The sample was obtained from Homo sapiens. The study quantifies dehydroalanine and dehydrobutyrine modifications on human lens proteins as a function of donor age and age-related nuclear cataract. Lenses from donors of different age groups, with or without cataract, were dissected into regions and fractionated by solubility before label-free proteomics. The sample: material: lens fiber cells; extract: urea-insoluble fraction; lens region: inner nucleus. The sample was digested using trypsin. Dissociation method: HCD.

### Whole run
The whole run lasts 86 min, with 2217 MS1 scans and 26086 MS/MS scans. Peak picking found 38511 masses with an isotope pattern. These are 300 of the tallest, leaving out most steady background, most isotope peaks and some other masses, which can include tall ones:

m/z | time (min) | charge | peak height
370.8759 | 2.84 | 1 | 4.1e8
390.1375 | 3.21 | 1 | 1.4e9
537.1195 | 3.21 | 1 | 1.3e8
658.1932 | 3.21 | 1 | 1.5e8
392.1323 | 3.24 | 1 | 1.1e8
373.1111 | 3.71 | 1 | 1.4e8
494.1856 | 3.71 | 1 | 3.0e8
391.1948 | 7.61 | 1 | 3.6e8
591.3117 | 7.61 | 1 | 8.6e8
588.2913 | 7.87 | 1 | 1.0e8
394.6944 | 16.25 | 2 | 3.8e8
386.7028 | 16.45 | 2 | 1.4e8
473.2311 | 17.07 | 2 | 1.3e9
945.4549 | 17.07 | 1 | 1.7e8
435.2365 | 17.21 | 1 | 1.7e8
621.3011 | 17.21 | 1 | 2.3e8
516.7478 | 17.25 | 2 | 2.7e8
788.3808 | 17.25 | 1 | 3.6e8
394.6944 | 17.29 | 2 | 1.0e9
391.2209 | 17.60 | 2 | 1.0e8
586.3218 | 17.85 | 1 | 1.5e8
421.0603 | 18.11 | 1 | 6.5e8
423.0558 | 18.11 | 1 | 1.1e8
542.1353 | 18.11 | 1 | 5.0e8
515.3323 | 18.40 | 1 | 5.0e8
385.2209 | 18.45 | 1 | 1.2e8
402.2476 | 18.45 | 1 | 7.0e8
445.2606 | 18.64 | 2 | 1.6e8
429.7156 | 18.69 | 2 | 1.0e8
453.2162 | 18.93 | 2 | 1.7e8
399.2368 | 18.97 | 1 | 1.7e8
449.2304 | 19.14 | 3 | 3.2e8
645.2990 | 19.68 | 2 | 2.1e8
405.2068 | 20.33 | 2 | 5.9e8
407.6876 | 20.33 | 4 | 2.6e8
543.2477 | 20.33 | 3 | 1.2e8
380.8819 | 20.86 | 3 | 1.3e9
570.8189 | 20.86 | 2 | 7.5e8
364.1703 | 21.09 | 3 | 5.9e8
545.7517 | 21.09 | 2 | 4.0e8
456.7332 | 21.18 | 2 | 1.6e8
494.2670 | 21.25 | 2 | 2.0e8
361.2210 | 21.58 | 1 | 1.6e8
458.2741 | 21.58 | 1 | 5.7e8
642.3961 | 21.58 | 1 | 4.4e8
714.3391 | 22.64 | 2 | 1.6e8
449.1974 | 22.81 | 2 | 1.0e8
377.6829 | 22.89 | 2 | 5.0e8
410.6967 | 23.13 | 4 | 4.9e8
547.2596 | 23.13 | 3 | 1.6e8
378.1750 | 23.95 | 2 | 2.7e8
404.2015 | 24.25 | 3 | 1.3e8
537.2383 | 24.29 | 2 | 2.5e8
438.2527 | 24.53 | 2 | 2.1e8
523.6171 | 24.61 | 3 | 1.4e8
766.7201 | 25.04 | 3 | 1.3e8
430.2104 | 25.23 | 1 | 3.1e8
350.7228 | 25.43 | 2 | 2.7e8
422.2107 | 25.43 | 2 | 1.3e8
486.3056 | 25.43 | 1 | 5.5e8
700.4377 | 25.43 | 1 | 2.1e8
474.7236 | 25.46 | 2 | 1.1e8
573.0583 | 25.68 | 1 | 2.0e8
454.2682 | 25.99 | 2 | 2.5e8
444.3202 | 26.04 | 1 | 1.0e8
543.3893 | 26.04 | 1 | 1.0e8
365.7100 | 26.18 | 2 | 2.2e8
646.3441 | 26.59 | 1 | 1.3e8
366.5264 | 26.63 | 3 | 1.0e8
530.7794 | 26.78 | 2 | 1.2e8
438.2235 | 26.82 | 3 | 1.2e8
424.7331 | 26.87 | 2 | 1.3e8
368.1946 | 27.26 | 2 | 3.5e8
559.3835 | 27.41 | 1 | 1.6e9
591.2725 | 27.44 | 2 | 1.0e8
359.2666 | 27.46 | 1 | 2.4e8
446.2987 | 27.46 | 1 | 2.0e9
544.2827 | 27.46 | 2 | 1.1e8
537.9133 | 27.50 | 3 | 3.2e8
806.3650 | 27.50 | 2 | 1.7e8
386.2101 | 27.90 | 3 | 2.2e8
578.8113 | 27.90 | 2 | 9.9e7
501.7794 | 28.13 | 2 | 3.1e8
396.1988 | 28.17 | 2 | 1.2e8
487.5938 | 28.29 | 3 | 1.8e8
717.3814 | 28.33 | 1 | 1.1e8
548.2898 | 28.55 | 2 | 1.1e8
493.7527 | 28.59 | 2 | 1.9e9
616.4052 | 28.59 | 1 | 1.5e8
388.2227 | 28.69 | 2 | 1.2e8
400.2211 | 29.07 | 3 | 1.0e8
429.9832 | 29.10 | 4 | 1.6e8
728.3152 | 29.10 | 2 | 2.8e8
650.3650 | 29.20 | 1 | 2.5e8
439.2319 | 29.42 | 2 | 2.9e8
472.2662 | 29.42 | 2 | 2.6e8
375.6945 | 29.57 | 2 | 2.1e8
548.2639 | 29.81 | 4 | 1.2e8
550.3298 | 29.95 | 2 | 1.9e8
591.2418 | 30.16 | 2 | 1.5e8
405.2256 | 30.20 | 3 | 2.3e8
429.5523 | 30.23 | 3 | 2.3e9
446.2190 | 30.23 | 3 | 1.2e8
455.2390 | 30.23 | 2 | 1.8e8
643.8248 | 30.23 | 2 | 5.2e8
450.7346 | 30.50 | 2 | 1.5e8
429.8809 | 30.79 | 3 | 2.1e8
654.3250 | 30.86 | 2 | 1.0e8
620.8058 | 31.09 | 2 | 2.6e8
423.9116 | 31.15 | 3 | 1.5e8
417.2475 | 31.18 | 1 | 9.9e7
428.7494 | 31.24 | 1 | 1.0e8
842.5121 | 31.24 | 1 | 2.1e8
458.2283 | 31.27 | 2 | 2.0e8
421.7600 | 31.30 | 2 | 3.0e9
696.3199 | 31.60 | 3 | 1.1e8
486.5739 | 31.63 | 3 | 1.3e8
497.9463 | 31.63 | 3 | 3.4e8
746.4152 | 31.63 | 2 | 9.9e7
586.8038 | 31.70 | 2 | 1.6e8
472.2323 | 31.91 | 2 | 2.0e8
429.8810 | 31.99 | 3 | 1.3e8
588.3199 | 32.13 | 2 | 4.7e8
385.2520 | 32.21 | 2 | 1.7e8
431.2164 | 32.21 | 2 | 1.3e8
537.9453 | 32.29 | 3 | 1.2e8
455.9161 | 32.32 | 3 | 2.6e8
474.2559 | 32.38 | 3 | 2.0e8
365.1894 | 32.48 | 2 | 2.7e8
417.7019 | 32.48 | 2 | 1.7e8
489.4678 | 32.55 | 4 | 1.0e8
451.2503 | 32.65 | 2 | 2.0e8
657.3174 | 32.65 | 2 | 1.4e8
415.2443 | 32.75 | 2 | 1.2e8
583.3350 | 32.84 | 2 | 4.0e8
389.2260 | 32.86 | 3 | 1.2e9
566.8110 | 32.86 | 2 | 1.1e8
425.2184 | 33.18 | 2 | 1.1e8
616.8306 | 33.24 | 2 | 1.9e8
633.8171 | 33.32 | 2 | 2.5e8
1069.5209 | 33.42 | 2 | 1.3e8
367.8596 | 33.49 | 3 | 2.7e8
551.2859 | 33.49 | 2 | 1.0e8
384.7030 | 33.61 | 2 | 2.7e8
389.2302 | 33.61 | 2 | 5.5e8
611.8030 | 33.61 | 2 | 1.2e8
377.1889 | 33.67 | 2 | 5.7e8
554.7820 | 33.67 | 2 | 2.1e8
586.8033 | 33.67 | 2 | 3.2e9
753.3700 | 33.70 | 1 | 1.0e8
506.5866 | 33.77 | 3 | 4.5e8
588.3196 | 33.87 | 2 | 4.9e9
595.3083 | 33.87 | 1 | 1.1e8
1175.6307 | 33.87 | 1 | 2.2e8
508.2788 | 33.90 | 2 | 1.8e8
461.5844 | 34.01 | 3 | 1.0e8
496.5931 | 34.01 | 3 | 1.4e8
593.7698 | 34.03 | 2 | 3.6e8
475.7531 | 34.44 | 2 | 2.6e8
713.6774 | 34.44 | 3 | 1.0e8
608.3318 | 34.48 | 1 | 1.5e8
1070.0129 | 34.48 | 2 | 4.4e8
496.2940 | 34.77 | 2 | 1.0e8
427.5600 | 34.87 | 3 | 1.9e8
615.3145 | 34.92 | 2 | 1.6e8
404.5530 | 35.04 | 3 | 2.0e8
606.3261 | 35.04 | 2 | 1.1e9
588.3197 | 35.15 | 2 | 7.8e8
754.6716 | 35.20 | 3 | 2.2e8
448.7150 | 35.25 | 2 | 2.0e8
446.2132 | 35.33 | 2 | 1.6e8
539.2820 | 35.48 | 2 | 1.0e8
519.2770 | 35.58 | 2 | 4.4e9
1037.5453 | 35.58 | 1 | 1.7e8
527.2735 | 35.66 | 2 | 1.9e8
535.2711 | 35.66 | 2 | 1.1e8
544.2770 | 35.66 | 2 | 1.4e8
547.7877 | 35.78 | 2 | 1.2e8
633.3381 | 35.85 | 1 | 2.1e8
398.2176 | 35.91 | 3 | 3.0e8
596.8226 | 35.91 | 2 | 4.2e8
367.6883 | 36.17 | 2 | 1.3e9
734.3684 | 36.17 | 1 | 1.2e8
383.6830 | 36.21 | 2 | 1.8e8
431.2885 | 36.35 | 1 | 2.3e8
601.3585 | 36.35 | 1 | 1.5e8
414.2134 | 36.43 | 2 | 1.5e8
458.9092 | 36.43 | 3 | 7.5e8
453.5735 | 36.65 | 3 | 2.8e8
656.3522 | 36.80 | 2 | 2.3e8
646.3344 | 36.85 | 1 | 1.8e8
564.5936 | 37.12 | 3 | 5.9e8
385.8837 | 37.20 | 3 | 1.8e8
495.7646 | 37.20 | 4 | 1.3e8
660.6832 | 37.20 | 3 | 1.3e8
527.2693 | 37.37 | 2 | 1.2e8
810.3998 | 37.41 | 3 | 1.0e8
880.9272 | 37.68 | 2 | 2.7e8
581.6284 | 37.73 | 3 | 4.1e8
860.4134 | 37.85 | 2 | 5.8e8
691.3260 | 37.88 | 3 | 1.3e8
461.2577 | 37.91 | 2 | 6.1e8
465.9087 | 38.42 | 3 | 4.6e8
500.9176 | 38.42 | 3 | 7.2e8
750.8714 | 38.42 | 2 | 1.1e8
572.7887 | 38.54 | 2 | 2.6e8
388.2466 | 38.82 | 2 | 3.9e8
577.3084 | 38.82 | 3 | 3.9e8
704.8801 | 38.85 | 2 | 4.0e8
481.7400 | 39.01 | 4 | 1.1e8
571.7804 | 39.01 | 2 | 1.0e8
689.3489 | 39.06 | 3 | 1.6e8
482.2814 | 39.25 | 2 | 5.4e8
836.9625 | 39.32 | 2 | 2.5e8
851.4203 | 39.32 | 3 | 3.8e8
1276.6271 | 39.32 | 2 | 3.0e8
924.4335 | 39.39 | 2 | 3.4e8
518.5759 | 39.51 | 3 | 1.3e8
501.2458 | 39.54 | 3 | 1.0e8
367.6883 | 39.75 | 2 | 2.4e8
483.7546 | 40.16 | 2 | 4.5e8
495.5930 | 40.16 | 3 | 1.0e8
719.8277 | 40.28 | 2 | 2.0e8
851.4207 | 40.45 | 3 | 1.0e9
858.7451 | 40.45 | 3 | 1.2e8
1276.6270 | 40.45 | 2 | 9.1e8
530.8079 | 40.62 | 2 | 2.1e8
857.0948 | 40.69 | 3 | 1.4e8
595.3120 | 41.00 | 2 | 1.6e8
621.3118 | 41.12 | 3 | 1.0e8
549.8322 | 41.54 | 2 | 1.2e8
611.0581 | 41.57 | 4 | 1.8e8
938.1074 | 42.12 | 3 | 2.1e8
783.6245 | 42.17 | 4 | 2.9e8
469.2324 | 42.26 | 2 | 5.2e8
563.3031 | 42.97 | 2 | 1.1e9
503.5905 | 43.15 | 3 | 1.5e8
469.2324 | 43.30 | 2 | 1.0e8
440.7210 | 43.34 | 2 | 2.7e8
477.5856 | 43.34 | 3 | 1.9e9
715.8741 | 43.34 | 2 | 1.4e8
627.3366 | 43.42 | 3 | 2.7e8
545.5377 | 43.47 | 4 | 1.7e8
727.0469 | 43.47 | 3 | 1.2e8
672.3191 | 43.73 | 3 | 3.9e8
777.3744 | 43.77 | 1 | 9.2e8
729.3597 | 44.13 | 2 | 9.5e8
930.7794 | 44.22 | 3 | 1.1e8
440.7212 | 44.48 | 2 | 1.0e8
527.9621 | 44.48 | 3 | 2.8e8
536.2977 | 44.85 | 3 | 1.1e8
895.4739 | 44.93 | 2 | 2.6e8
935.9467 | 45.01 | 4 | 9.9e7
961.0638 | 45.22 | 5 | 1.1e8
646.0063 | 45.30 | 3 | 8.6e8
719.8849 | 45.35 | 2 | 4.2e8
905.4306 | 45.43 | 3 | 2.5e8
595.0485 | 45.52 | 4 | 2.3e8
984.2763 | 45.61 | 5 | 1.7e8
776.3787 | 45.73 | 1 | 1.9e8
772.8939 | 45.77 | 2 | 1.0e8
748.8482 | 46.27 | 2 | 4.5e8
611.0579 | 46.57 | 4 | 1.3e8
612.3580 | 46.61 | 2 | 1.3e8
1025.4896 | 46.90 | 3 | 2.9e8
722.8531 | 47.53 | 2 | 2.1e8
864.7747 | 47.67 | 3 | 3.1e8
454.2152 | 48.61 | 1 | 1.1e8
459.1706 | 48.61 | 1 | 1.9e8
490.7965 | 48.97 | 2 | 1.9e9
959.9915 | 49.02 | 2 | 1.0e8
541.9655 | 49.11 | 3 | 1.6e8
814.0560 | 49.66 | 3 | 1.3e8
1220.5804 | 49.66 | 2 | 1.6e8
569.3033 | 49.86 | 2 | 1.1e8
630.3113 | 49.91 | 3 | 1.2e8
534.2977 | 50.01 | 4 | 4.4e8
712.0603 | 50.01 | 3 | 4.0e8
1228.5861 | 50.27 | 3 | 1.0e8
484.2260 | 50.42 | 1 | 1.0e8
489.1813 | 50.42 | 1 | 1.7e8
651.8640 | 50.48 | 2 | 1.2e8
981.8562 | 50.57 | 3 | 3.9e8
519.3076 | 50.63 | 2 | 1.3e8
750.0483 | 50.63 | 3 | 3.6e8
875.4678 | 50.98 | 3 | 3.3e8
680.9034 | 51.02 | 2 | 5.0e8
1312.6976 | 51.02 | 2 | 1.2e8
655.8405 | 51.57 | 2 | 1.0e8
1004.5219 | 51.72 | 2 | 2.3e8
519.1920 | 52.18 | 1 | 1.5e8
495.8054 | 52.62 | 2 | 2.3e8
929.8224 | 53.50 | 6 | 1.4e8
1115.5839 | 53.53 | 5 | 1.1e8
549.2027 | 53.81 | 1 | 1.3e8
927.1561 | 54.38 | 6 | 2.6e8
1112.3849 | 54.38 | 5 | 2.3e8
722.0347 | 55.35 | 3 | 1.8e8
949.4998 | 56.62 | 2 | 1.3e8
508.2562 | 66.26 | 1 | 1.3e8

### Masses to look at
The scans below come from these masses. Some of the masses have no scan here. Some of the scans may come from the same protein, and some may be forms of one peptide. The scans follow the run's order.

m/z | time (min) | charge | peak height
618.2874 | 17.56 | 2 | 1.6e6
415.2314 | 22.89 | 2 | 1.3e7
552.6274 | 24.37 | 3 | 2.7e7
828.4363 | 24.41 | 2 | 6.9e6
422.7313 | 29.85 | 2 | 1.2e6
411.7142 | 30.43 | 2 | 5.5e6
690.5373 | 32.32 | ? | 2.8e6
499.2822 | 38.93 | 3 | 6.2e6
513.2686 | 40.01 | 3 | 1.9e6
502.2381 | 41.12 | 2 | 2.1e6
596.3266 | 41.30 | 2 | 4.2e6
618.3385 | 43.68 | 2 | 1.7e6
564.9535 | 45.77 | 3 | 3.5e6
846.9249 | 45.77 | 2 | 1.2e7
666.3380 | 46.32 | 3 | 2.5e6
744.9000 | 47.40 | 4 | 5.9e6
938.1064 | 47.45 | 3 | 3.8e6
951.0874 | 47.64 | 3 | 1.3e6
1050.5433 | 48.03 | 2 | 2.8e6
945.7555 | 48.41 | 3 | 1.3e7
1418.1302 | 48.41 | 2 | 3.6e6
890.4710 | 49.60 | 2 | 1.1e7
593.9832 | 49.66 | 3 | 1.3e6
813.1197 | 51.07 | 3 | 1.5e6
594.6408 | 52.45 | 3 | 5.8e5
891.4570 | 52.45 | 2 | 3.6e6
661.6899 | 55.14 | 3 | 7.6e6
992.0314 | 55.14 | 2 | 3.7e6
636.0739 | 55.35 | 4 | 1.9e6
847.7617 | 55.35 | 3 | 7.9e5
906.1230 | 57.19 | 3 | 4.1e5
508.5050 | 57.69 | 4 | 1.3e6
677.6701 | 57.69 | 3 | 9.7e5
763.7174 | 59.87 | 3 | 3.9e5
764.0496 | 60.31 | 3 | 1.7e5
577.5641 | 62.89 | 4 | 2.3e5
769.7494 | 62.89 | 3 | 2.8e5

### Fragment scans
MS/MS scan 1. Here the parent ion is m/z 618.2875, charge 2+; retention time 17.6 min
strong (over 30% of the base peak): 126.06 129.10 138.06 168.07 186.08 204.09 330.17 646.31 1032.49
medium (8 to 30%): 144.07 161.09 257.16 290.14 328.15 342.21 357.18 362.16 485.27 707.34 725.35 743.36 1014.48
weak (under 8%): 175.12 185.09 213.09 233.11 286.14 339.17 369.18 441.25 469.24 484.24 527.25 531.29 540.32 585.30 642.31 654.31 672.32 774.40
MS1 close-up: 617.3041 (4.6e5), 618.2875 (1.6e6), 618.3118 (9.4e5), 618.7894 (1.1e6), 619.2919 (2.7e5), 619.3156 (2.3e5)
Matched peaks: y3 +PSS (290.14), y7 (646.31), y8 +K (774.40), b4 (484.24), b6 +TS (672.32), b7 +A (743.36), b3-H2O (369.18), b6-H2O (654.31), b6-NH3++ (328.15), b7-H2O (725.35), HexNAc fragment (138.06), HexNAc fragment (144.07), HexNAc-2H2O (168.07), HexNAc-H2O (186.08), HexNAc (204.09), Y0 (1032.49), int. PS (185.09), int. PTS (286.14), int. PTSA (357.18)
Proposed peptide: EEKPTSAPSS, carrying O-linked sugar of composition HexNAc1 (+203.079 Da) at an undetermined site (90%)

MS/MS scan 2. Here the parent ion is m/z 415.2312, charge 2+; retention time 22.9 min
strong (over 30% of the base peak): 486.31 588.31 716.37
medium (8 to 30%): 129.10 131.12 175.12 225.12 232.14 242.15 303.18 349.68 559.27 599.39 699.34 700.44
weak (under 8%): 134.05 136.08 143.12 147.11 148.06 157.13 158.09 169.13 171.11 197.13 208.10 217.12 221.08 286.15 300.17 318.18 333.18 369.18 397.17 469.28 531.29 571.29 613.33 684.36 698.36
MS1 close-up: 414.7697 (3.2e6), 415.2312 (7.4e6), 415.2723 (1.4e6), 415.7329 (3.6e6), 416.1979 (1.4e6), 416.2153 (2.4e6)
Matched peaks: y1 +R (175.12), y2 +G (232.14), y3 +A (303.18), y5 +DL (531.29), y6 +G (588.31), y7 +Q (716.37), b2 +IQ (242.15), y1-NH3 (158.09), y6-NH3 (571.29), y7-H2O (698.36), y7-NH3 (699.34), y7-H2O++ (349.68), b2-NH3 (225.12), b4-NH3 (397.17)
Proposed peptide: IQGDLAGR (99%)

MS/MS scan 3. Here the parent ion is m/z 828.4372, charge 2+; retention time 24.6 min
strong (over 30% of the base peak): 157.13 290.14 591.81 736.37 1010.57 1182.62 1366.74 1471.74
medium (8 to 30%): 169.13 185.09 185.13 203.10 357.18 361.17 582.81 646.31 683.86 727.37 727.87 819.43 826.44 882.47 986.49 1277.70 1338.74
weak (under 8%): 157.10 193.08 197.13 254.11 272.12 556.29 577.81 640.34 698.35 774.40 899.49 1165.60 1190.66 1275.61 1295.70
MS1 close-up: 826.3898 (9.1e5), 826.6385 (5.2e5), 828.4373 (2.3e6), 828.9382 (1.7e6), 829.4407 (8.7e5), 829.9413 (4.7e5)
Matched peaks: y2 +SS (193.08), y3 +P (290.14), y4 +A (361.17), y7 +PTS (646.31), y8 +K (774.40), y12 (1275.61), y14 +PV (1471.74), y14++ (736.37), b2 +AI (185.13), b8 (882.47), b9 +K (1010.57), b12 +PTS (1295.70), b13 +A (1366.74), y3-H2O (272.12), y14-H2O++ (727.37), y14-NH3++ (727.87), b11-H2O (1190.66), b12-H2O (1277.70), a2 (157.13), a13 (1338.74), precursor-H2O++ (819.43), int. PS-CO (157.10), int. PV-CO (169.13), int. PS (185.09), int. PV (197.13), int. PTSA (357.18), int. PVSREE (698.35)
Proposed peptide: AIPVSREEKPTSAPSS (90%)

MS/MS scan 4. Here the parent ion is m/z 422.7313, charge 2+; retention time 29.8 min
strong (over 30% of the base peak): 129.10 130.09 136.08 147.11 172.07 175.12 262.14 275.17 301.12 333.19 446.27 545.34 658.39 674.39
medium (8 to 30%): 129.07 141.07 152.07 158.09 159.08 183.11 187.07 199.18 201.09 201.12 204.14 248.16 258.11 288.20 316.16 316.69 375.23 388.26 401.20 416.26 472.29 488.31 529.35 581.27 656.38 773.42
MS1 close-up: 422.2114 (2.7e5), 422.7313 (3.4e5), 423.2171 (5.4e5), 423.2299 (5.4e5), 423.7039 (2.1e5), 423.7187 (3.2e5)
Matched peaks: y1 +R (175.12), y2 +L (288.20), y3 +Q (416.26), y4 +L (529.35), y5 +E (658.39), y6 +N(deam) (773.42), b2 +AN(deam) (187.07), y1-NH3 (158.09), a2 (159.08)
Proposed peptide: AN(deam)ELQLR (99%)

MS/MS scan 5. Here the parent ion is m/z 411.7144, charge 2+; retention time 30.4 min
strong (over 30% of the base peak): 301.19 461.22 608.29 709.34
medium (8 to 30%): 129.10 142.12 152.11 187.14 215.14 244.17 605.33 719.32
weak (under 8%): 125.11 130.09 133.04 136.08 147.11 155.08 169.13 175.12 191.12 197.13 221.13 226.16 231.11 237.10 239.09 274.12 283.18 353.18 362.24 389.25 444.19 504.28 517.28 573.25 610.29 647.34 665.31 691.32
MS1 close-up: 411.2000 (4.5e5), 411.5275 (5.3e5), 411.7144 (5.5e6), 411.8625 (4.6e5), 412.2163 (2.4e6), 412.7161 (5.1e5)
Matched peaks: y1 +K (147.11), y2 +P (244.17), y3 +G (301.19), y4 +C(cam) (461.22), y4++ (231.11), y5 +F (608.29), y6 +T (709.34), b2 +LT (215.14), y1-H2O (129.10), y1-NH3 (130.09), y2-H2O (226.16), y3-H2O (283.18), y4-NH3 (444.19), y6-H2O (691.32), b2-H2O (197.13), a2 (187.14), int. GP (155.08), Imm-C(cam) (133.04)
Proposed peptide: LTFC(cam)GPK (99%)

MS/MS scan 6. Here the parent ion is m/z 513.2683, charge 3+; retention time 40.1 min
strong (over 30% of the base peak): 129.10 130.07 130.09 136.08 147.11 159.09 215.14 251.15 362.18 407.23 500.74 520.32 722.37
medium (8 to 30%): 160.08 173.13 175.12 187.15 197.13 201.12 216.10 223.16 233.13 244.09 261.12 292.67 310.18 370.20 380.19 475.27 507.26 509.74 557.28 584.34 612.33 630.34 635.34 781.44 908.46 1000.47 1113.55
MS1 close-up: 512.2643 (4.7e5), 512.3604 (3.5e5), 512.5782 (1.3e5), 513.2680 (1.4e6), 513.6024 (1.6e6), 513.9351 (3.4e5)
Matched peaks: y1 +K (147.11), y2 +Y (310.18), y3 +P (407.23), y4 +L (520.32), y5 +D (635.34), y6 +S (722.37), y7 +W (908.46), b3 +Q(deam)LH (380.19), b5 +LH (630.34), b8++ +WSD (509.74), y1-H2O (129.10), y1-NH3 (130.09), b3-H2O (362.18), b4-H2O (475.27), b5-H2O (612.33), b8-H2O (1000.47), b8-H2O++ (500.74), b9-H2O (1113.55), b9-H2O++ (557.28), a2 (215.14), precursor-H2O+++ (507.26), int. LH-CO (223.16), int. PY-CO (233.13), int. LH (251.15), int. PY (261.12), Imm-Y (136.08), Imm-W (159.09)
Proposed peptide: Q(deam)LHLHWSDLPYK (98%)

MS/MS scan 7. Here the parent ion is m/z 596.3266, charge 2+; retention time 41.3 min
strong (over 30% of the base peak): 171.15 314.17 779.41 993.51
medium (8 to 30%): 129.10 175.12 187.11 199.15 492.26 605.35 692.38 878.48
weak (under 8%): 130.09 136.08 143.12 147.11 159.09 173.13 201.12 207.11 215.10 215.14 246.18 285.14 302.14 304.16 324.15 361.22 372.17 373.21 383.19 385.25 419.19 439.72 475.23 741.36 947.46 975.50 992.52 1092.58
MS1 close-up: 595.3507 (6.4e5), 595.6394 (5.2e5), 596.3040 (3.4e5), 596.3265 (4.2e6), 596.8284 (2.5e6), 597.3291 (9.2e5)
Matched peaks: y1 +R (175.12), y3 +SV (361.22), y4 +M (492.26), y5 +I (605.35), y6 +S (692.38), y7 +S (779.41), y8 +V (878.48), y9 +N(deam) (993.51), y10 +V (1092.58), b2 +VV (199.15), b3 +N(deam) (314.17), y4-NH3 (475.23), y9-H2O (975.50), a2 (171.15), int. SI-CO (173.13), int. VS (187.11), int. SI (201.12), int. VN(deam) (215.10), int. N(deam)VS (302.14)
Proposed peptide: VVN(deam)VSSIMSVR (99%)

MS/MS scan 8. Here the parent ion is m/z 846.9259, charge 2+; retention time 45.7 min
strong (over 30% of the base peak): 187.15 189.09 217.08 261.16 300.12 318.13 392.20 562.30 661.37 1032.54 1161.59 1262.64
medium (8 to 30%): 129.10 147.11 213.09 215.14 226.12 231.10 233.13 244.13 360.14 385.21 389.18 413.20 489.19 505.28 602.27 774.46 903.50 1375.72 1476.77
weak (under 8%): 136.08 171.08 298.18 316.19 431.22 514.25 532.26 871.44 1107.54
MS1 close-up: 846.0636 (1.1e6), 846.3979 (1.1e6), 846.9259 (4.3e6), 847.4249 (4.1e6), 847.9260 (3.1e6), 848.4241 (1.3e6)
Matched peaks: y1 +K (147.11), y2 +N (261.16), y3 +M (392.20), y4 +L (505.28), y5 +G (562.30), y6 +V (661.37), y7 +L (774.46), y8 +E (903.50), y9 +E (1032.54), y10 +E (1161.59), y11 +T (1262.64), y12 +I (1375.72), y13 +T (1476.77), b2 +SE (217.08), b3 +T (318.13), b4 +I (431.22), b5 +T (532.26), y1-H2O (129.10), y2-NH3 (244.13), b3-H2O (300.12), b4-H2O (413.20), b5-H2O (514.25), a2 (189.09), int. TI-CO (187.15), int. ET-H2O (213.09), int. TI (215.14), int. ET (231.10), int. TIT-H2O (298.18), int. TIT (316.19), int. TEE (360.14), int. TEEE (489.19)
Proposed peptide: SETITEEELVGLMNK (99%)

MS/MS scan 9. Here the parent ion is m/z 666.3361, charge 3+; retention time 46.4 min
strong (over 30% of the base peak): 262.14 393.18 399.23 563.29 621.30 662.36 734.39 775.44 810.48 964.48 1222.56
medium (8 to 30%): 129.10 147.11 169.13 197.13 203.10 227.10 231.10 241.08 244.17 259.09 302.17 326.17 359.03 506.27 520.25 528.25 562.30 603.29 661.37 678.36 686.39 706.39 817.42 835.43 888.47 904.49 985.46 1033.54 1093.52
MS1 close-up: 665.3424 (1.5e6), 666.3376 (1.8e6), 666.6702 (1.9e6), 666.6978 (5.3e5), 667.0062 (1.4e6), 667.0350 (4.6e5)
Matched peaks: y1 +K (147.11), y2 +N(deam) (262.14), y3 +M (393.18), y4 +L (506.27), y5 +G (563.29), y6 +V (662.36), y7 +L (775.44), y8 +E (904.49), y9 +E (1033.54), b4 (520.25), b5 +T (621.30), b6 +I (734.39), b7 +T (835.43), b8 +E (964.48), b9 +E (1093.52), b10 +E (1222.56), y1-H2O (129.10), b5-H2O (603.29), b7-H2O (817.42), a6 (706.39), int. ET-CO (203.10), int. ET (231.10), int. EE-H2O (241.08), int. EE (259.09), int. ELVG (399.23)
Proposed peptide: FRSETITEEELVGLMN(deam)K (99%)

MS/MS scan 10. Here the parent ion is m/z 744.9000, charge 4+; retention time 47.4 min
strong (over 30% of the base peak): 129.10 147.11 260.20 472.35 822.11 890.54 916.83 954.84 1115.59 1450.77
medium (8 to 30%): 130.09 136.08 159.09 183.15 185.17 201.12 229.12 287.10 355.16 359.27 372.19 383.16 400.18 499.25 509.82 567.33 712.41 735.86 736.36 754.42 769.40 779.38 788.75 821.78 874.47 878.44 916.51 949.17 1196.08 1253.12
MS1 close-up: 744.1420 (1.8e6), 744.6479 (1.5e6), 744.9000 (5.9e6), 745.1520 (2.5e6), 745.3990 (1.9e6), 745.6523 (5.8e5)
Matched peaks: y1 +K (147.11), y2 +I (260.20), y3 +V (359.27), y4 +L (472.35), y8 (890.54), y9++ +K (509.82), y10++ +D (567.33), y14++ (769.40), y16++ +PI (874.47), y21+++ (788.75), y22+++ +V (821.78), y25+++ +GN(deam)L (916.83), b2 +ID (229.12), b23++ (1253.12), y1-H2O (129.10), y1-NH3 (130.09), b4-H2O (383.16), a2 (201.12), Imm-Y (136.08), y22+++ isotope (822.11)
Proposed peptide: IDGN(deam)LVVRPYTPISSDDDKGFVDLVIK (30%); IDGNLVVRPYTPISSDDDKGFVDLVIK via the M+1 peak (5%)

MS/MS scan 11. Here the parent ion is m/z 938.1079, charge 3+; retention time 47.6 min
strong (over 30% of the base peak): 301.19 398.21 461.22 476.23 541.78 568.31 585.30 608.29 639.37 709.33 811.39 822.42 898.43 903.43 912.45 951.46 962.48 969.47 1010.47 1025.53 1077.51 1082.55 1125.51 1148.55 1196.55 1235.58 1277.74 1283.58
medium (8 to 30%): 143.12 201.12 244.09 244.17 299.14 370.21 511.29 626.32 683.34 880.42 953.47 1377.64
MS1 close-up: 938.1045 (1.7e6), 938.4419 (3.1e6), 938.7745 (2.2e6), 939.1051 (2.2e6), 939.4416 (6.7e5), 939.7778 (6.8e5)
Compared with scan 5, the neutral mass is about 1989.89 Da heavier. The peaks in common include scan 5's y2, y3, y4, y5 and y6.
Matched peaks: y2 +PK (244.17), y3 +G (301.19), y4 +C(cam) (461.22), y5 +F (608.29), y6 +T (709.33), y7 +L (822.42), y8 +M (953.47), y10 +DG (1125.51), y11 +A (1196.55), y12 +S (1283.58), b5 (568.31), b6 +D (683.34), b7 +Q (811.39), b8 +S (898.43), b9 +A (969.47), b10 +L (1082.55), b8-H2O (880.42), b9-H2O (951.46), a1 (143.12), int. LS (201.12), int. DQ (244.09), int. PSN (299.14), int. PSNV (398.21)
Proposed peptide: (cam)-LPSNVDQSALSC(cam)SLSADGMLTFC(cam)GPK (60%); LPSNVD(cam)QSALSC(cam)SLSADGMLTFC(cam)GPK (15%)

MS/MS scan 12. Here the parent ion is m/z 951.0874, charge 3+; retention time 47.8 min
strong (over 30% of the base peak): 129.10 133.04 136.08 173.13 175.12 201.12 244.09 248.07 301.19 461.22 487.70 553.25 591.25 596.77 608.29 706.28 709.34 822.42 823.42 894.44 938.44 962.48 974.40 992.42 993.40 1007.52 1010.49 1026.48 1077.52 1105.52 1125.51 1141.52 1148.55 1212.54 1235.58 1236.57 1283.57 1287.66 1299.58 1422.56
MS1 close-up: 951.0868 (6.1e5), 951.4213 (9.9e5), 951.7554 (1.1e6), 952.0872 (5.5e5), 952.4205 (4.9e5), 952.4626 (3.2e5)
Against scan 5, the neutral mass is about 2028.83 Da heavier. Recurring here: scan 5's y3, y4, y5 and y6.
Matched peaks: y3 +GPK (301.19), y4 +C(cam) (461.22), y5 +F (608.29), y6 +T (709.34), y7 +L (822.42), y9 +GM(ox) (1026.48), y10 +D (1141.52), y11 +A (1212.54), y12 +S (1299.58), b5 (591.25), b6 +D (706.28), b9 +QSA (992.42), y1-H2O (129.10), y9-CH4SO (962.48), y11-CH4SO (1148.55), y12-CH4SO (1235.58), b9-H3PO4 (894.44), b9-H2O (974.40), b10-H3PO4 (1007.52), b13-NH3 (1422.56), int. LS-CO (173.13), int. LS (201.12), int. DQ (244.09), int. SC(cam) (248.07), Imm-C(cam) (133.04), y12-CH4SO isotope (1236.57)
Proposed peptide: LPS(ph)NVDQSALSC(cam)SLSADGM(ox)LTFC(cam)GPK (80%)

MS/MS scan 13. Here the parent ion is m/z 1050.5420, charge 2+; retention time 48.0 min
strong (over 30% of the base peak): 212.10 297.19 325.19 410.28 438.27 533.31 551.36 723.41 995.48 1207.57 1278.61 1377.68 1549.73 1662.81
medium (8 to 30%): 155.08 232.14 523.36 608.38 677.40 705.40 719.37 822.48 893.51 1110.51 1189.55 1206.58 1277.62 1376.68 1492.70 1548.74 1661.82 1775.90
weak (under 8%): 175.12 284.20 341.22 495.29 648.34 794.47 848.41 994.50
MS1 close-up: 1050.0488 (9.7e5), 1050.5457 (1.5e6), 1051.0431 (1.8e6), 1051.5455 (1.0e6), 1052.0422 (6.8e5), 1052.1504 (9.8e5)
Matched peaks: y1 +R (175.12), y2 +G (232.14), y5 +TTV (533.31), y6 +N(deam) (648.34), y7 +A (719.37), y8 +E (848.41), y9 +F (995.48), y10 +N(deam) (1110.51), y11 +P (1207.57), y12 +A (1278.61), y13 +V (1377.68), y14 +D (1492.70), y15 +G (1549.73), y16 +L (1662.81), y17 +L (1775.90), b2 +PG (155.08), b3 +G (212.10), b4 +L (325.19), b5 +L (438.27), b6 +L (551.36), b7 +G (608.38), b8 +D (723.41), b9 +V (822.48), b10 +A (893.51), y11-H2O (1189.55), b8-H2O (705.40), a4 (297.19), a5 (410.28), a6 (523.36), int. GLL (284.20), int. GGLL (341.22)
Proposed peptide: PGGLLLGDVAPN(deam)FEAN(deam)TTVGR (99%)

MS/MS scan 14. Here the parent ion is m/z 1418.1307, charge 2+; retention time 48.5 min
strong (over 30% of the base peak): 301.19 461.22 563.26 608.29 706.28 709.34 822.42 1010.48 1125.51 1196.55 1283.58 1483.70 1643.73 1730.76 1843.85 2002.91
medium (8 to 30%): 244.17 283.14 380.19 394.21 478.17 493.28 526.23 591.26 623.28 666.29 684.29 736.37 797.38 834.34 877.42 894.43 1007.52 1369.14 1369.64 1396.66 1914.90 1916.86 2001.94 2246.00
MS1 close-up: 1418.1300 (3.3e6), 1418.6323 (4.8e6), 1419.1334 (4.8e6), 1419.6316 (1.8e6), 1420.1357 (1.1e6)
Relative to scan 5, this peptide measures about 2012.83 Da heavier. The peaks in common include scan 5's y2, y3, y4, y5 and y6.
Matched peaks: y2 +PK (244.17), y3 +G (301.19), y4 +C(cam) (461.22), y5 +F (608.29), y6 +T (709.34), y7 +L (822.42), y9 +GM (1010.48), y10 +D (1125.51), y11 +A (1196.55), y12 +S (1283.58), y13 +L (1396.66), y14 +S (1483.70), y15 +C(cam) (1643.73), y16 +S (1730.76), y17 +L (1843.85), y18 +A (1914.90), b5 (591.26), b6 +D (706.28), b7 +Q (834.34), b4-H3PO4 (394.21), b5-H3PO4 (493.28), b7-H3PO4 (736.37), b9-H3PO4 (894.43), b10-H3PO4 (1007.52), a5 (563.26), precursor-H3PO4++ (1369.14), int. PS(ph)NV (478.17), precursor-H3PO4++ isotope (1369.64)
Proposed peptide: LPS(ph)NVDQSALSC(cam)SLSADGMLTFC(cam)GPK (95%)

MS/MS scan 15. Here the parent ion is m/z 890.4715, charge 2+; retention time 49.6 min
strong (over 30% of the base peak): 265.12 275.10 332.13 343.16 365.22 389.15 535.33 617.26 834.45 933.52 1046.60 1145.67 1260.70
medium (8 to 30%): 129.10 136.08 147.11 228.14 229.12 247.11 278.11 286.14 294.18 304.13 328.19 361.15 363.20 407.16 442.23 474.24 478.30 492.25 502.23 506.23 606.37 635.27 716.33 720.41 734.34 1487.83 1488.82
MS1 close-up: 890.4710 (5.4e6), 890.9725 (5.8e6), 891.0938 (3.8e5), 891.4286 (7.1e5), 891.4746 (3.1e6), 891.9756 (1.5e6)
Matched peaks: y1 +K (147.11), y2 +F (294.18), y3 +A (365.22), y4 +I (478.30), y5 +G (535.33), y6 +A (606.37), y7 +N (720.41), y8 +N (834.45), y9 +V (933.52), y10 +L (1046.60), y11 +V (1145.67), y12 +D (1260.70), y15 +GGL (1487.83), b4 (407.16), b6 +LD (635.27), b7 +V (734.34), y1-H2O (129.10), b2-H2O (275.10), b3-H2O (332.13), b4-H2O (389.15), b5-H2O (502.23), b6-H2O (617.26), b7-H2O (716.33), a2 (265.12), int. GGL (228.14), int. LD (229.12), int. YGG (278.11), int. GLD (286.14), int. LDV (328.19), int. GGLD (343.16), Imm-Y (136.08), y15 isotope (1488.82)
Proposed peptide: EYGGLDVLVNNAGIAFK (99%)

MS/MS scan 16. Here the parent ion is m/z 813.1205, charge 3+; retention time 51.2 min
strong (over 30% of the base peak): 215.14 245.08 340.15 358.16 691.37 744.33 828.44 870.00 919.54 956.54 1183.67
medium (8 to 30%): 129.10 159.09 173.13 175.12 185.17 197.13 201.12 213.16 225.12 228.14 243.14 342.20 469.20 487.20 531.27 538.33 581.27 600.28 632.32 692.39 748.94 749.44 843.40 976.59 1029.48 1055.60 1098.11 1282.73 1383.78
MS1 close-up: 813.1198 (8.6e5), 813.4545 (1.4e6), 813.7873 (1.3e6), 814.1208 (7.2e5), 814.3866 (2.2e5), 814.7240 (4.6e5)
Matched peaks: y1 +R (175.12), y4 +PVC(cam) (531.27), y5 +T (632.32), y7 +PV (828.44), y8 +K (956.54), y9 +V (1055.60), y10 +Q (1183.67), y11 +V (1282.73), y12 +T (1383.78), y13++ +L (748.94), y15++ +IE (870.00), y16++ +V (919.54), y19++ +DEI (1098.11), b2 +EI (243.14), b3 +D (358.16), b4 +E (487.20), b5 +I (600.28), b2-H2O (225.12), b3-H2O (340.15), b4-H2O (469.20), a2 (215.14), int. TV-CO (173.13), int. IV-CO (185.17), int. PV (197.13), int. TV (201.12), int. IV (213.16), int. VQ (228.14), int. DE (245.08), int. EIV (342.20), y13++ isotope (749.44)
Proposed peptide: EIDEIVIELTVQVKPVTPVC(cam)R (99%)

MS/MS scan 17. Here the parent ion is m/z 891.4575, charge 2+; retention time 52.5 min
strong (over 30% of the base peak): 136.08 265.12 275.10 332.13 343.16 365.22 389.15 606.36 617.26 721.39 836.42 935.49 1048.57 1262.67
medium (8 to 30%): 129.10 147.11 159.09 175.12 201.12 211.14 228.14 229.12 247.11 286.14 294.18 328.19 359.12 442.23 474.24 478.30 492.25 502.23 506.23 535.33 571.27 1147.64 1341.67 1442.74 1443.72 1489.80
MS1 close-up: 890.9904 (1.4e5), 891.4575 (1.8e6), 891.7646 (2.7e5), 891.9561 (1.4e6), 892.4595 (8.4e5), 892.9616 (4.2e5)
Relative to scan 15, this peptide measures about 1.97 Da heavier. Recurring here: that scan's y1, y2, y3, y4, y5 and y6. Shifted by that mass: scan 15's y8 to 836.42, y9 to 935.49, y10 to 1048.57, y11 to 1147.64, y12 to 1262.67.
Matched peaks: y1 +K (147.11), y2 +F (294.18), y3 +A (365.22), y4 +I (478.30), y5 +G (535.33), y6 +A (606.36), y7 +N(deam) (721.39), y8 +N(deam) (836.42), y9 +V (935.49), y10 +L (1048.57), y11 +V (1147.64), y12 +D (1262.67), y15 +GGL (1489.80), y1-H2O (129.10), b2-H2O (275.10), b3-H2O (332.13), b4-H2O (389.15), b5-H2O (502.23), b6-H2O (617.26), a2 (265.12), int. LD-CO (201.12), int. GGL (228.14), int. LD (229.12), int. GLD (286.14), int. LDV (328.19), int. GGLD (343.16), int. N(deam)N(deam)AG (359.12), Imm-Y (136.08)
Proposed peptide: EYGGLDVLVN(deam)N(deam)AGIAFK (99%)

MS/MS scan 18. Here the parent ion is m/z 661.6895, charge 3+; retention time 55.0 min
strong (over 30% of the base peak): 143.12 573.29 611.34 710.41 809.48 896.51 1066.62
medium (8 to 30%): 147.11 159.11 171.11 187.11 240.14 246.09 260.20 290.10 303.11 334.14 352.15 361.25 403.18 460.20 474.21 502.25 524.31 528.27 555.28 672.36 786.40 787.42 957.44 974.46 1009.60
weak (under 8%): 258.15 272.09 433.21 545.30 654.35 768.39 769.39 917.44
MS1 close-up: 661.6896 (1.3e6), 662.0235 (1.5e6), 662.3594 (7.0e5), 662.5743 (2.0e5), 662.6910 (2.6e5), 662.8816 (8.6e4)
Matched peaks: y1 +K (147.11), y2 +L (260.20), y3 +T (361.25), y4 +Y (524.31), y5 +S (611.34), y6 +V (710.41), y7 +V (809.48), y8 +S (896.51), y9 +I (1009.60), y10 +G (1066.62), b2 +VA (171.11), b3 +S (258.15), b5 +SD (460.20), b6 +L (573.29), b7 +V (672.36), b8 +N (786.40), b9 +M (917.44), b10 +G (974.46), b3-H2O (240.14), b6-H2O (555.28), b7-H2O (654.35), b8-H2O (768.39), b10-NH3 (957.44), a2 (143.12), a6 (545.30), int. SV-CO (159.11), int. SV (187.11), int. NM (246.09), int. SSD-H2O (272.09), int. SSD (290.10), int. NMG (303.11), int. SYT-H2O (334.14), int. SYT (352.15), int. SSDL (403.18)
Proposed peptide: VASSDLVNMGISVVSYTLK (99%)

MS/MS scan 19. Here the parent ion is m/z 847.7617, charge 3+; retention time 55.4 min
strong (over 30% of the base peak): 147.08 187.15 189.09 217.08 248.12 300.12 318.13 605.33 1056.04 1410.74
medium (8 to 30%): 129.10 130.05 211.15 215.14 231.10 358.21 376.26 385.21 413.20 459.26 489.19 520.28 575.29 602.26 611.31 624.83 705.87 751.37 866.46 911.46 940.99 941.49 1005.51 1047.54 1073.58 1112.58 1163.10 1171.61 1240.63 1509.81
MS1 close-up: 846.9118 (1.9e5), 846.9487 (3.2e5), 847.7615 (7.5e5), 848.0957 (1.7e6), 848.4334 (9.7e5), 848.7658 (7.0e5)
Against scan 8, the neutral mass is about 848.43 Da heavier. The peaks in common include scan 8's b2 and b3. Shifted by that mass: scan 8's y3 to 1240.63 (y10 here), y5 to 1410.74 (y12 here), y6 to 1509.81 (y13 here).
Matched peaks: y3 +TKK (376.26), y7 (866.46), y10 +MN(deam)K (1240.63), y12 +GL (1410.74), y12++ (705.87), y13 +V (1509.81), y16++ +EEL (940.99), y17++ +E (1005.51), y18++ +T (1056.04), y19++ +I (1112.58), y20++ +T (1163.10), b2 +SE (217.08), b3 +T (318.13), y1-H2O (129.10), b3-H2O (300.12), b4-H2O (413.20), a2 (189.09), int. TI-CO (187.15), int. TI (215.14), int. ET (231.10), int. TEEE (489.19), y16++ isotope (941.49)
Proposed peptide: SETITEEELVGLMN(deam)KFVEDTKK (85%)

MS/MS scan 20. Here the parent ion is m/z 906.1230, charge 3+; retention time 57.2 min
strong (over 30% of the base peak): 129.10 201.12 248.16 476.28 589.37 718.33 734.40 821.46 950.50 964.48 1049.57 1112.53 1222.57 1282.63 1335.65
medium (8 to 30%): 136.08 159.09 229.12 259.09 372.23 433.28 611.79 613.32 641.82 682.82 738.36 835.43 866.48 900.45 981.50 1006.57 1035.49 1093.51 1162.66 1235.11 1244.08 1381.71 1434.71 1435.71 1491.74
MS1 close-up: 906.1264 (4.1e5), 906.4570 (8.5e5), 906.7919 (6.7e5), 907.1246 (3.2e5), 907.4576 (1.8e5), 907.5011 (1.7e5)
Against scan 9, this peptide measures about 719.36 Da heavier. The peaks in common include scan 9's b7, b8, b9 and b10. Moved by the same mass: scan 9's y2 to 981.50 (y8 here), y3 to 1112.53 (y9 here), y5 to 1282.63 (y11 here), y6 to 1381.71 (y12 here).
Matched peaks: y2 +TK (248.16), y6 (738.36), y8 +N(deam)K (981.50), y9 +M (1112.53), y10++ +L (613.32), y11 +G (1282.63), y11++ (641.82), y12 +V (1381.71), b7 (835.43), b8 +E (964.48), b9 +E (1093.51), b10 +E (1222.57), b10++ (611.79), b11 +L (1335.65), b12 +V (1434.71), b13 +G (1491.74), b21++ (1235.11), y1-H2O (129.10), precursor-NH3+++ (900.45), int. VE-CO (201.12), int. VE (229.12), int. EE (259.09), b12 isotope (1435.71)
Proposed peptide: FRSETITEEELVGLMN(deam)KFVEDTK (98%)

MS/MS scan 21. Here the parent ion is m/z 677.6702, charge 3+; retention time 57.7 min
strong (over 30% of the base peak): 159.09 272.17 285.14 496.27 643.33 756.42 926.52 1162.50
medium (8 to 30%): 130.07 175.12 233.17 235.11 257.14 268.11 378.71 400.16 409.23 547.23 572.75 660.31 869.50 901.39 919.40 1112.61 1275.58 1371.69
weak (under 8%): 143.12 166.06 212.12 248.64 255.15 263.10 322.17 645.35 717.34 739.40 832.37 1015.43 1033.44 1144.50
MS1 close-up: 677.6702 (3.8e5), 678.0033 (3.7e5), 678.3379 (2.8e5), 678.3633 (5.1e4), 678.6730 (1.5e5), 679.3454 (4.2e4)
Matched peaks: y1 +R (175.12), y2 +P (272.17), y3 +H (409.23), y4 +S (496.27), y4++ (248.64), y5 +F (643.33), y5++ (322.17), y6 +L (756.42), y6++ (378.71), y7 +I (869.50), y8 +G (926.52), y9 +W (1112.61), y12 +GDS (1371.69), b2 +FH (285.14), b3 +D (400.16), b4 +F (547.23), b5 +L (660.31), b6 +G (717.34), b7 +D (832.37), b8 +S (919.40), b10 +WG (1162.50), b11 +I (1275.58), y2-NH3 (255.15), y6-NH3 (739.40), b8-H2O (901.39), b10-H2O (1144.50), b10-H2O++ (572.75), a2 (257.14), int. FS (235.11), int. DF (263.10), Imm-W (159.09)
Proposed peptide: FHDFLGDSWGILFSHPR (99%)

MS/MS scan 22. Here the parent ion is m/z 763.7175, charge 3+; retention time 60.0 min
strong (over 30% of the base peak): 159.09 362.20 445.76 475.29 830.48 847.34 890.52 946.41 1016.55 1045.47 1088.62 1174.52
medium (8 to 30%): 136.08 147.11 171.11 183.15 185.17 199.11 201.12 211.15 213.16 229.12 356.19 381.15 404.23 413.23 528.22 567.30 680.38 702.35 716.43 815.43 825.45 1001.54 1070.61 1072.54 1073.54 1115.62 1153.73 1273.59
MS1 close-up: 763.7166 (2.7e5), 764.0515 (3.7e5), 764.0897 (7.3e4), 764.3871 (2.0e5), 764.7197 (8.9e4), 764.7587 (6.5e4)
Matched peaks: y1 +K (147.11), y3 +SQ (362.20), y4 +L (475.29), y6 +QL (716.43), y7 +N (830.48), y8 +W (1016.55), y9 +V (1115.62), b3 +N(deam)QH (381.15), b4 +F (528.22), b7 +DGF (847.34), b8 +V (946.41), b9 +V (1045.47), b10 +E (1174.52), b11 +V (1273.59), y14-NH3++ (815.43), int. LS (201.12), int. VE (229.12), int. NQL (356.19), Imm-W (159.09)
Proposed peptide: N(deam)QHFDGFVVEVWNQLLSQK (75%); NQ(deam)HFDGFVVEVWNQLLSQK (20%)

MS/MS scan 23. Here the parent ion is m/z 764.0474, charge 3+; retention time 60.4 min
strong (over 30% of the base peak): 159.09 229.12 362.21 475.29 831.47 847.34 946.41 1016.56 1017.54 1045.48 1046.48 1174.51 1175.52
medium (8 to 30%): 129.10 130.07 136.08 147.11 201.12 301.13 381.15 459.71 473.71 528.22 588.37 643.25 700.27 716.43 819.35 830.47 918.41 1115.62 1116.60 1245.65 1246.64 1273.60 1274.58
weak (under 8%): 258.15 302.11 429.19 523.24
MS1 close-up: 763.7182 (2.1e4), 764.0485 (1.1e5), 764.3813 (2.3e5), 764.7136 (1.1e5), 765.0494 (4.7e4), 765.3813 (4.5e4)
Matched peaks: y1 +K (147.11), y3 +SQ (362.21), y4 +L (475.29), y5 +L (588.37), y6 +Q (716.43), y7 +N(deam) (831.47), y8 +W (1017.54), y9 +V (1116.60), y10 +E (1245.65), b3 +N(deam)QH (381.15), b4 +F (528.22), b5 +D (643.25), b6 +G (700.27), b7 +F (847.34), b8 +V (946.41), b8++ (473.71), b9 +V (1045.48), b9++ (523.24), b10 +E (1174.51), b11 +V (1273.60), y1-H2O (129.10), y2-NH3 (258.15), a7 (819.35), a8 (918.41), int. LS (201.12), int. VE (229.12), int. WN(deam) (302.11), Imm-W (159.09), b9 isotope (1046.48), b10 isotope (1175.52)
Proposed peptide: N(deam)QHFDGFVVEVWN(deam)QLLSQK (75%); NQ(deam)HFDGFVVEVWN(deam)QLLSQK (20%)

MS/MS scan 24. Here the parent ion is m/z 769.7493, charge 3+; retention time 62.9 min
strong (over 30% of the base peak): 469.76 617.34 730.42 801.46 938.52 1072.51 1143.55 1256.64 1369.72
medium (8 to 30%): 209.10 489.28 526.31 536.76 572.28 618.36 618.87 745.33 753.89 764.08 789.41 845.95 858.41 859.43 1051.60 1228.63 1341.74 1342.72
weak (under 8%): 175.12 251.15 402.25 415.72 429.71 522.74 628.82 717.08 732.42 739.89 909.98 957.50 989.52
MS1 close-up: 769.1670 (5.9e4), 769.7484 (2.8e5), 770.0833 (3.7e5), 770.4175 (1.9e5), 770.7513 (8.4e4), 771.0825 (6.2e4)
Matched peaks: y1 +R (175.12), y4 +AVG (402.25), y5 +S (489.28), y6 +Q (617.34), y7 +L (730.42), y8 +A (801.46), y9 +H (938.52), y9++ (469.76), y10 +L (1051.60), y10++ (526.31), b6 (745.33), b7 +L (858.41), b7++ (429.71), b9 +VD (1072.51), b9++ (536.76), b10 +A (1143.55), b10++ (572.28), b11 +L (1256.64), b11++ (628.82), b12 +L (1369.72), b13++ +H (753.89), b14++ +A (789.41), b15++ +L (845.95), b16++ +Q (909.98), precursor-NH3+++ (764.08), int. HA (209.10), int. LH (251.15)
Proposed peptide: LREC(cam)EGLVDALLHALQSAVGR (99%)

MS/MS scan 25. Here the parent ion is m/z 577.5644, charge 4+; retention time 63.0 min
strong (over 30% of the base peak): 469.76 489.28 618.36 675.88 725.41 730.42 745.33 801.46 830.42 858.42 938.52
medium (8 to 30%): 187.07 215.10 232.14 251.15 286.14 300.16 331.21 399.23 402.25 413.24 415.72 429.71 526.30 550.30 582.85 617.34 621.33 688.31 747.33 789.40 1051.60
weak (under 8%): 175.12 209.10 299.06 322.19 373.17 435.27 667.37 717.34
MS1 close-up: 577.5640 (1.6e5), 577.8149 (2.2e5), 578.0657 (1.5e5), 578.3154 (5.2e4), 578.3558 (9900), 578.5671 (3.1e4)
Same neutral mass as scan 24, at another charge and at about the same time. Shared peaks include scan 24's y5, y6, y7, y8, y9, y9++, y10 and y10++.
Matched peaks: y1 +R (175.12), y2 +G (232.14), y3 +V (331.21), y4 +A (402.25), y5 +S (489.28), y6 +Q (617.34), y7 +L (730.42), y8 +A (801.46), y9 +H (938.52), y9++ (469.76), y10 +L (1051.60), y10++ (526.30), y11++ +L (582.85), y12++ +A (618.36), y13++ +D (675.88), y14++ +V (725.41), b5 (688.31), b6 +G (745.33), b6++ (373.17), b7 +L (858.42), b7++ (429.71), b14++ (789.40), y13-NH3++ (667.37), a6 (717.34), a7 (830.42), int. EG (187.07), int. HA (209.10), int. VD (215.10), int. LH (251.15), int. VDA (286.14), int. EGL (300.16), int. LHA (322.19), int. EGLV (399.23), int. DALL (413.24), int. ALLH (435.27)
Proposed peptide: LREC(cam)EGLVDALLHALQSAVGR (99%)

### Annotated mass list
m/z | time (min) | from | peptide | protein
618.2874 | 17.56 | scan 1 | EEKPTSAPSS plus O-linked sugar of composition HexNAc1 (+203.079 Da), site not determined | CRYAA
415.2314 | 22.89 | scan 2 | IQGDLAGR | JAM3
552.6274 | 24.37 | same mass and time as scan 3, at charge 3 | AIPVSREEKPTSAPSS | CRYAA
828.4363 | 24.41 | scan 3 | AIPVSREEKPTSAPSS | CRYAA
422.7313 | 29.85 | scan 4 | AN(deam)ELQLR | PLEC
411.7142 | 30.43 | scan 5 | LTFC(cam)GPK | CRYAA
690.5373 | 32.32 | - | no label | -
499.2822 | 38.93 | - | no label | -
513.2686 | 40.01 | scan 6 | Q(deam)LHLHWSDLPYK | CA4
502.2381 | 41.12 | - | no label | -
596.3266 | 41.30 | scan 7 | VVN(deam)VSSIMSVR | CBR1
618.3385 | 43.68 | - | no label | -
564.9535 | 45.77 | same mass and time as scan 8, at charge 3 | SETITEEELVGLMNK | CBR1
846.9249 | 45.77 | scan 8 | SETITEEELVGLMNK | CBR1
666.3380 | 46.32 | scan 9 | FRSETITEEELVGLMN(deam)K | CBR1
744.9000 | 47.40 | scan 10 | IDGN(deam)LVVRPYTPISSDDDKGFVDLVIK (only a guess) | CYB5R3, if the peptide is right
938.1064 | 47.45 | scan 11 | (cam)-LPSNVDQSALSC(cam)SLSADGMLTFC(cam)GPK (uncertain) | CRYAA, if the peptide is right
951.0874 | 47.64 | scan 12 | LPS(ph)NVDQSALSC(cam)SLSADGM(ox)LTFC(cam)GPK (uncertain) | CRYAA, if the peptide is right
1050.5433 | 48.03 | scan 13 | PGGLLLGDVAPN(deam)FEAN(deam)TTVGR | PRDX6
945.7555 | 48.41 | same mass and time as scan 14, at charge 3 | LPS(ph)NVDQSALSC(cam)SLSADGMLTFC(cam)GPK | CRYAA
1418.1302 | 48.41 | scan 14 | LPS(ph)NVDQSALSC(cam)SLSADGMLTFC(cam)GPK | CRYAA
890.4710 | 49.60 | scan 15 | EYGGLDVLVNNAGIAFK | CBR1
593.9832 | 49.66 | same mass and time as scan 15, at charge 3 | EYGGLDVLVNNAGIAFK | CBR1
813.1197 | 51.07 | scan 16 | EIDEIVIELTVQVKPVTPVC(cam)R | JAM3
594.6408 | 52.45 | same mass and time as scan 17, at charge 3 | EYGGLDVLVN(deam)N(deam)AGIAFK | CBR1
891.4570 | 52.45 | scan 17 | EYGGLDVLVN(deam)N(deam)AGIAFK | CBR1
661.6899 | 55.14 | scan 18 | VASSDLVNMGISVVSYTLK | FLOT1
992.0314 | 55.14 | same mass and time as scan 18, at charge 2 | VASSDLVNMGISVVSYTLK | FLOT1
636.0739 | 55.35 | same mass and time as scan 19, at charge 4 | SETITEEELVGLMN(deam)KFVEDTKK | CBR1
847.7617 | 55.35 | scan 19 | SETITEEELVGLMN(deam)KFVEDTKK | CBR1
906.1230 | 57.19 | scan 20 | FRSETITEEELVGLMN(deam)KFVEDTK | CBR1
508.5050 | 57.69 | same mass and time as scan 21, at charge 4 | FHDFLGDSWGILFSHPR | PRDX6
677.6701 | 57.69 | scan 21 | FHDFLGDSWGILFSHPR | PRDX6
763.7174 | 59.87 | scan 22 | N(deam)QHFDGFVVEVWNQLLSQK (site uncertain) | CHID1
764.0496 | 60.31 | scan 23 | N(deam)QHFDGFVVEVWN(deam)QLLSQK (site uncertain) | CHID1
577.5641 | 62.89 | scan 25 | LREC(cam)EGLVDALLHALQSAVGR | ARVCF
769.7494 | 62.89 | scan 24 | LREC(cam)EGLVDALLHALQSAVGR | ARVCF

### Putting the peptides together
- Scans 1, 3, 5 and 14: 4 peptides of Alpha-crystallin A chain (CRYAA, P02489). These scans cover residues 120-145 and 158-173 of its 173 residues. Scans 11 and 12 may belong here too.
- Scans 2 and 16: 2 peptides of Junctional adhesion molecule C (JAM3, Q9BX67). These scans cover residues 84-91 and 125-145 of its 310 residues.
- Scans 7, 8, 9, 15, 17, 19 and 20: 6 peptides of Carbonyl reductase [NADPH] 1 (CBR1, P16152). These scans cover residues 80-96, 135-145 and 158-181 of its 277 residues.
- Scans 13 and 21: 2 peptides of Peroxiredoxin-6 (PRDX6, P30041). These scans cover residues 2-22 and 25-41 of its 224 residues.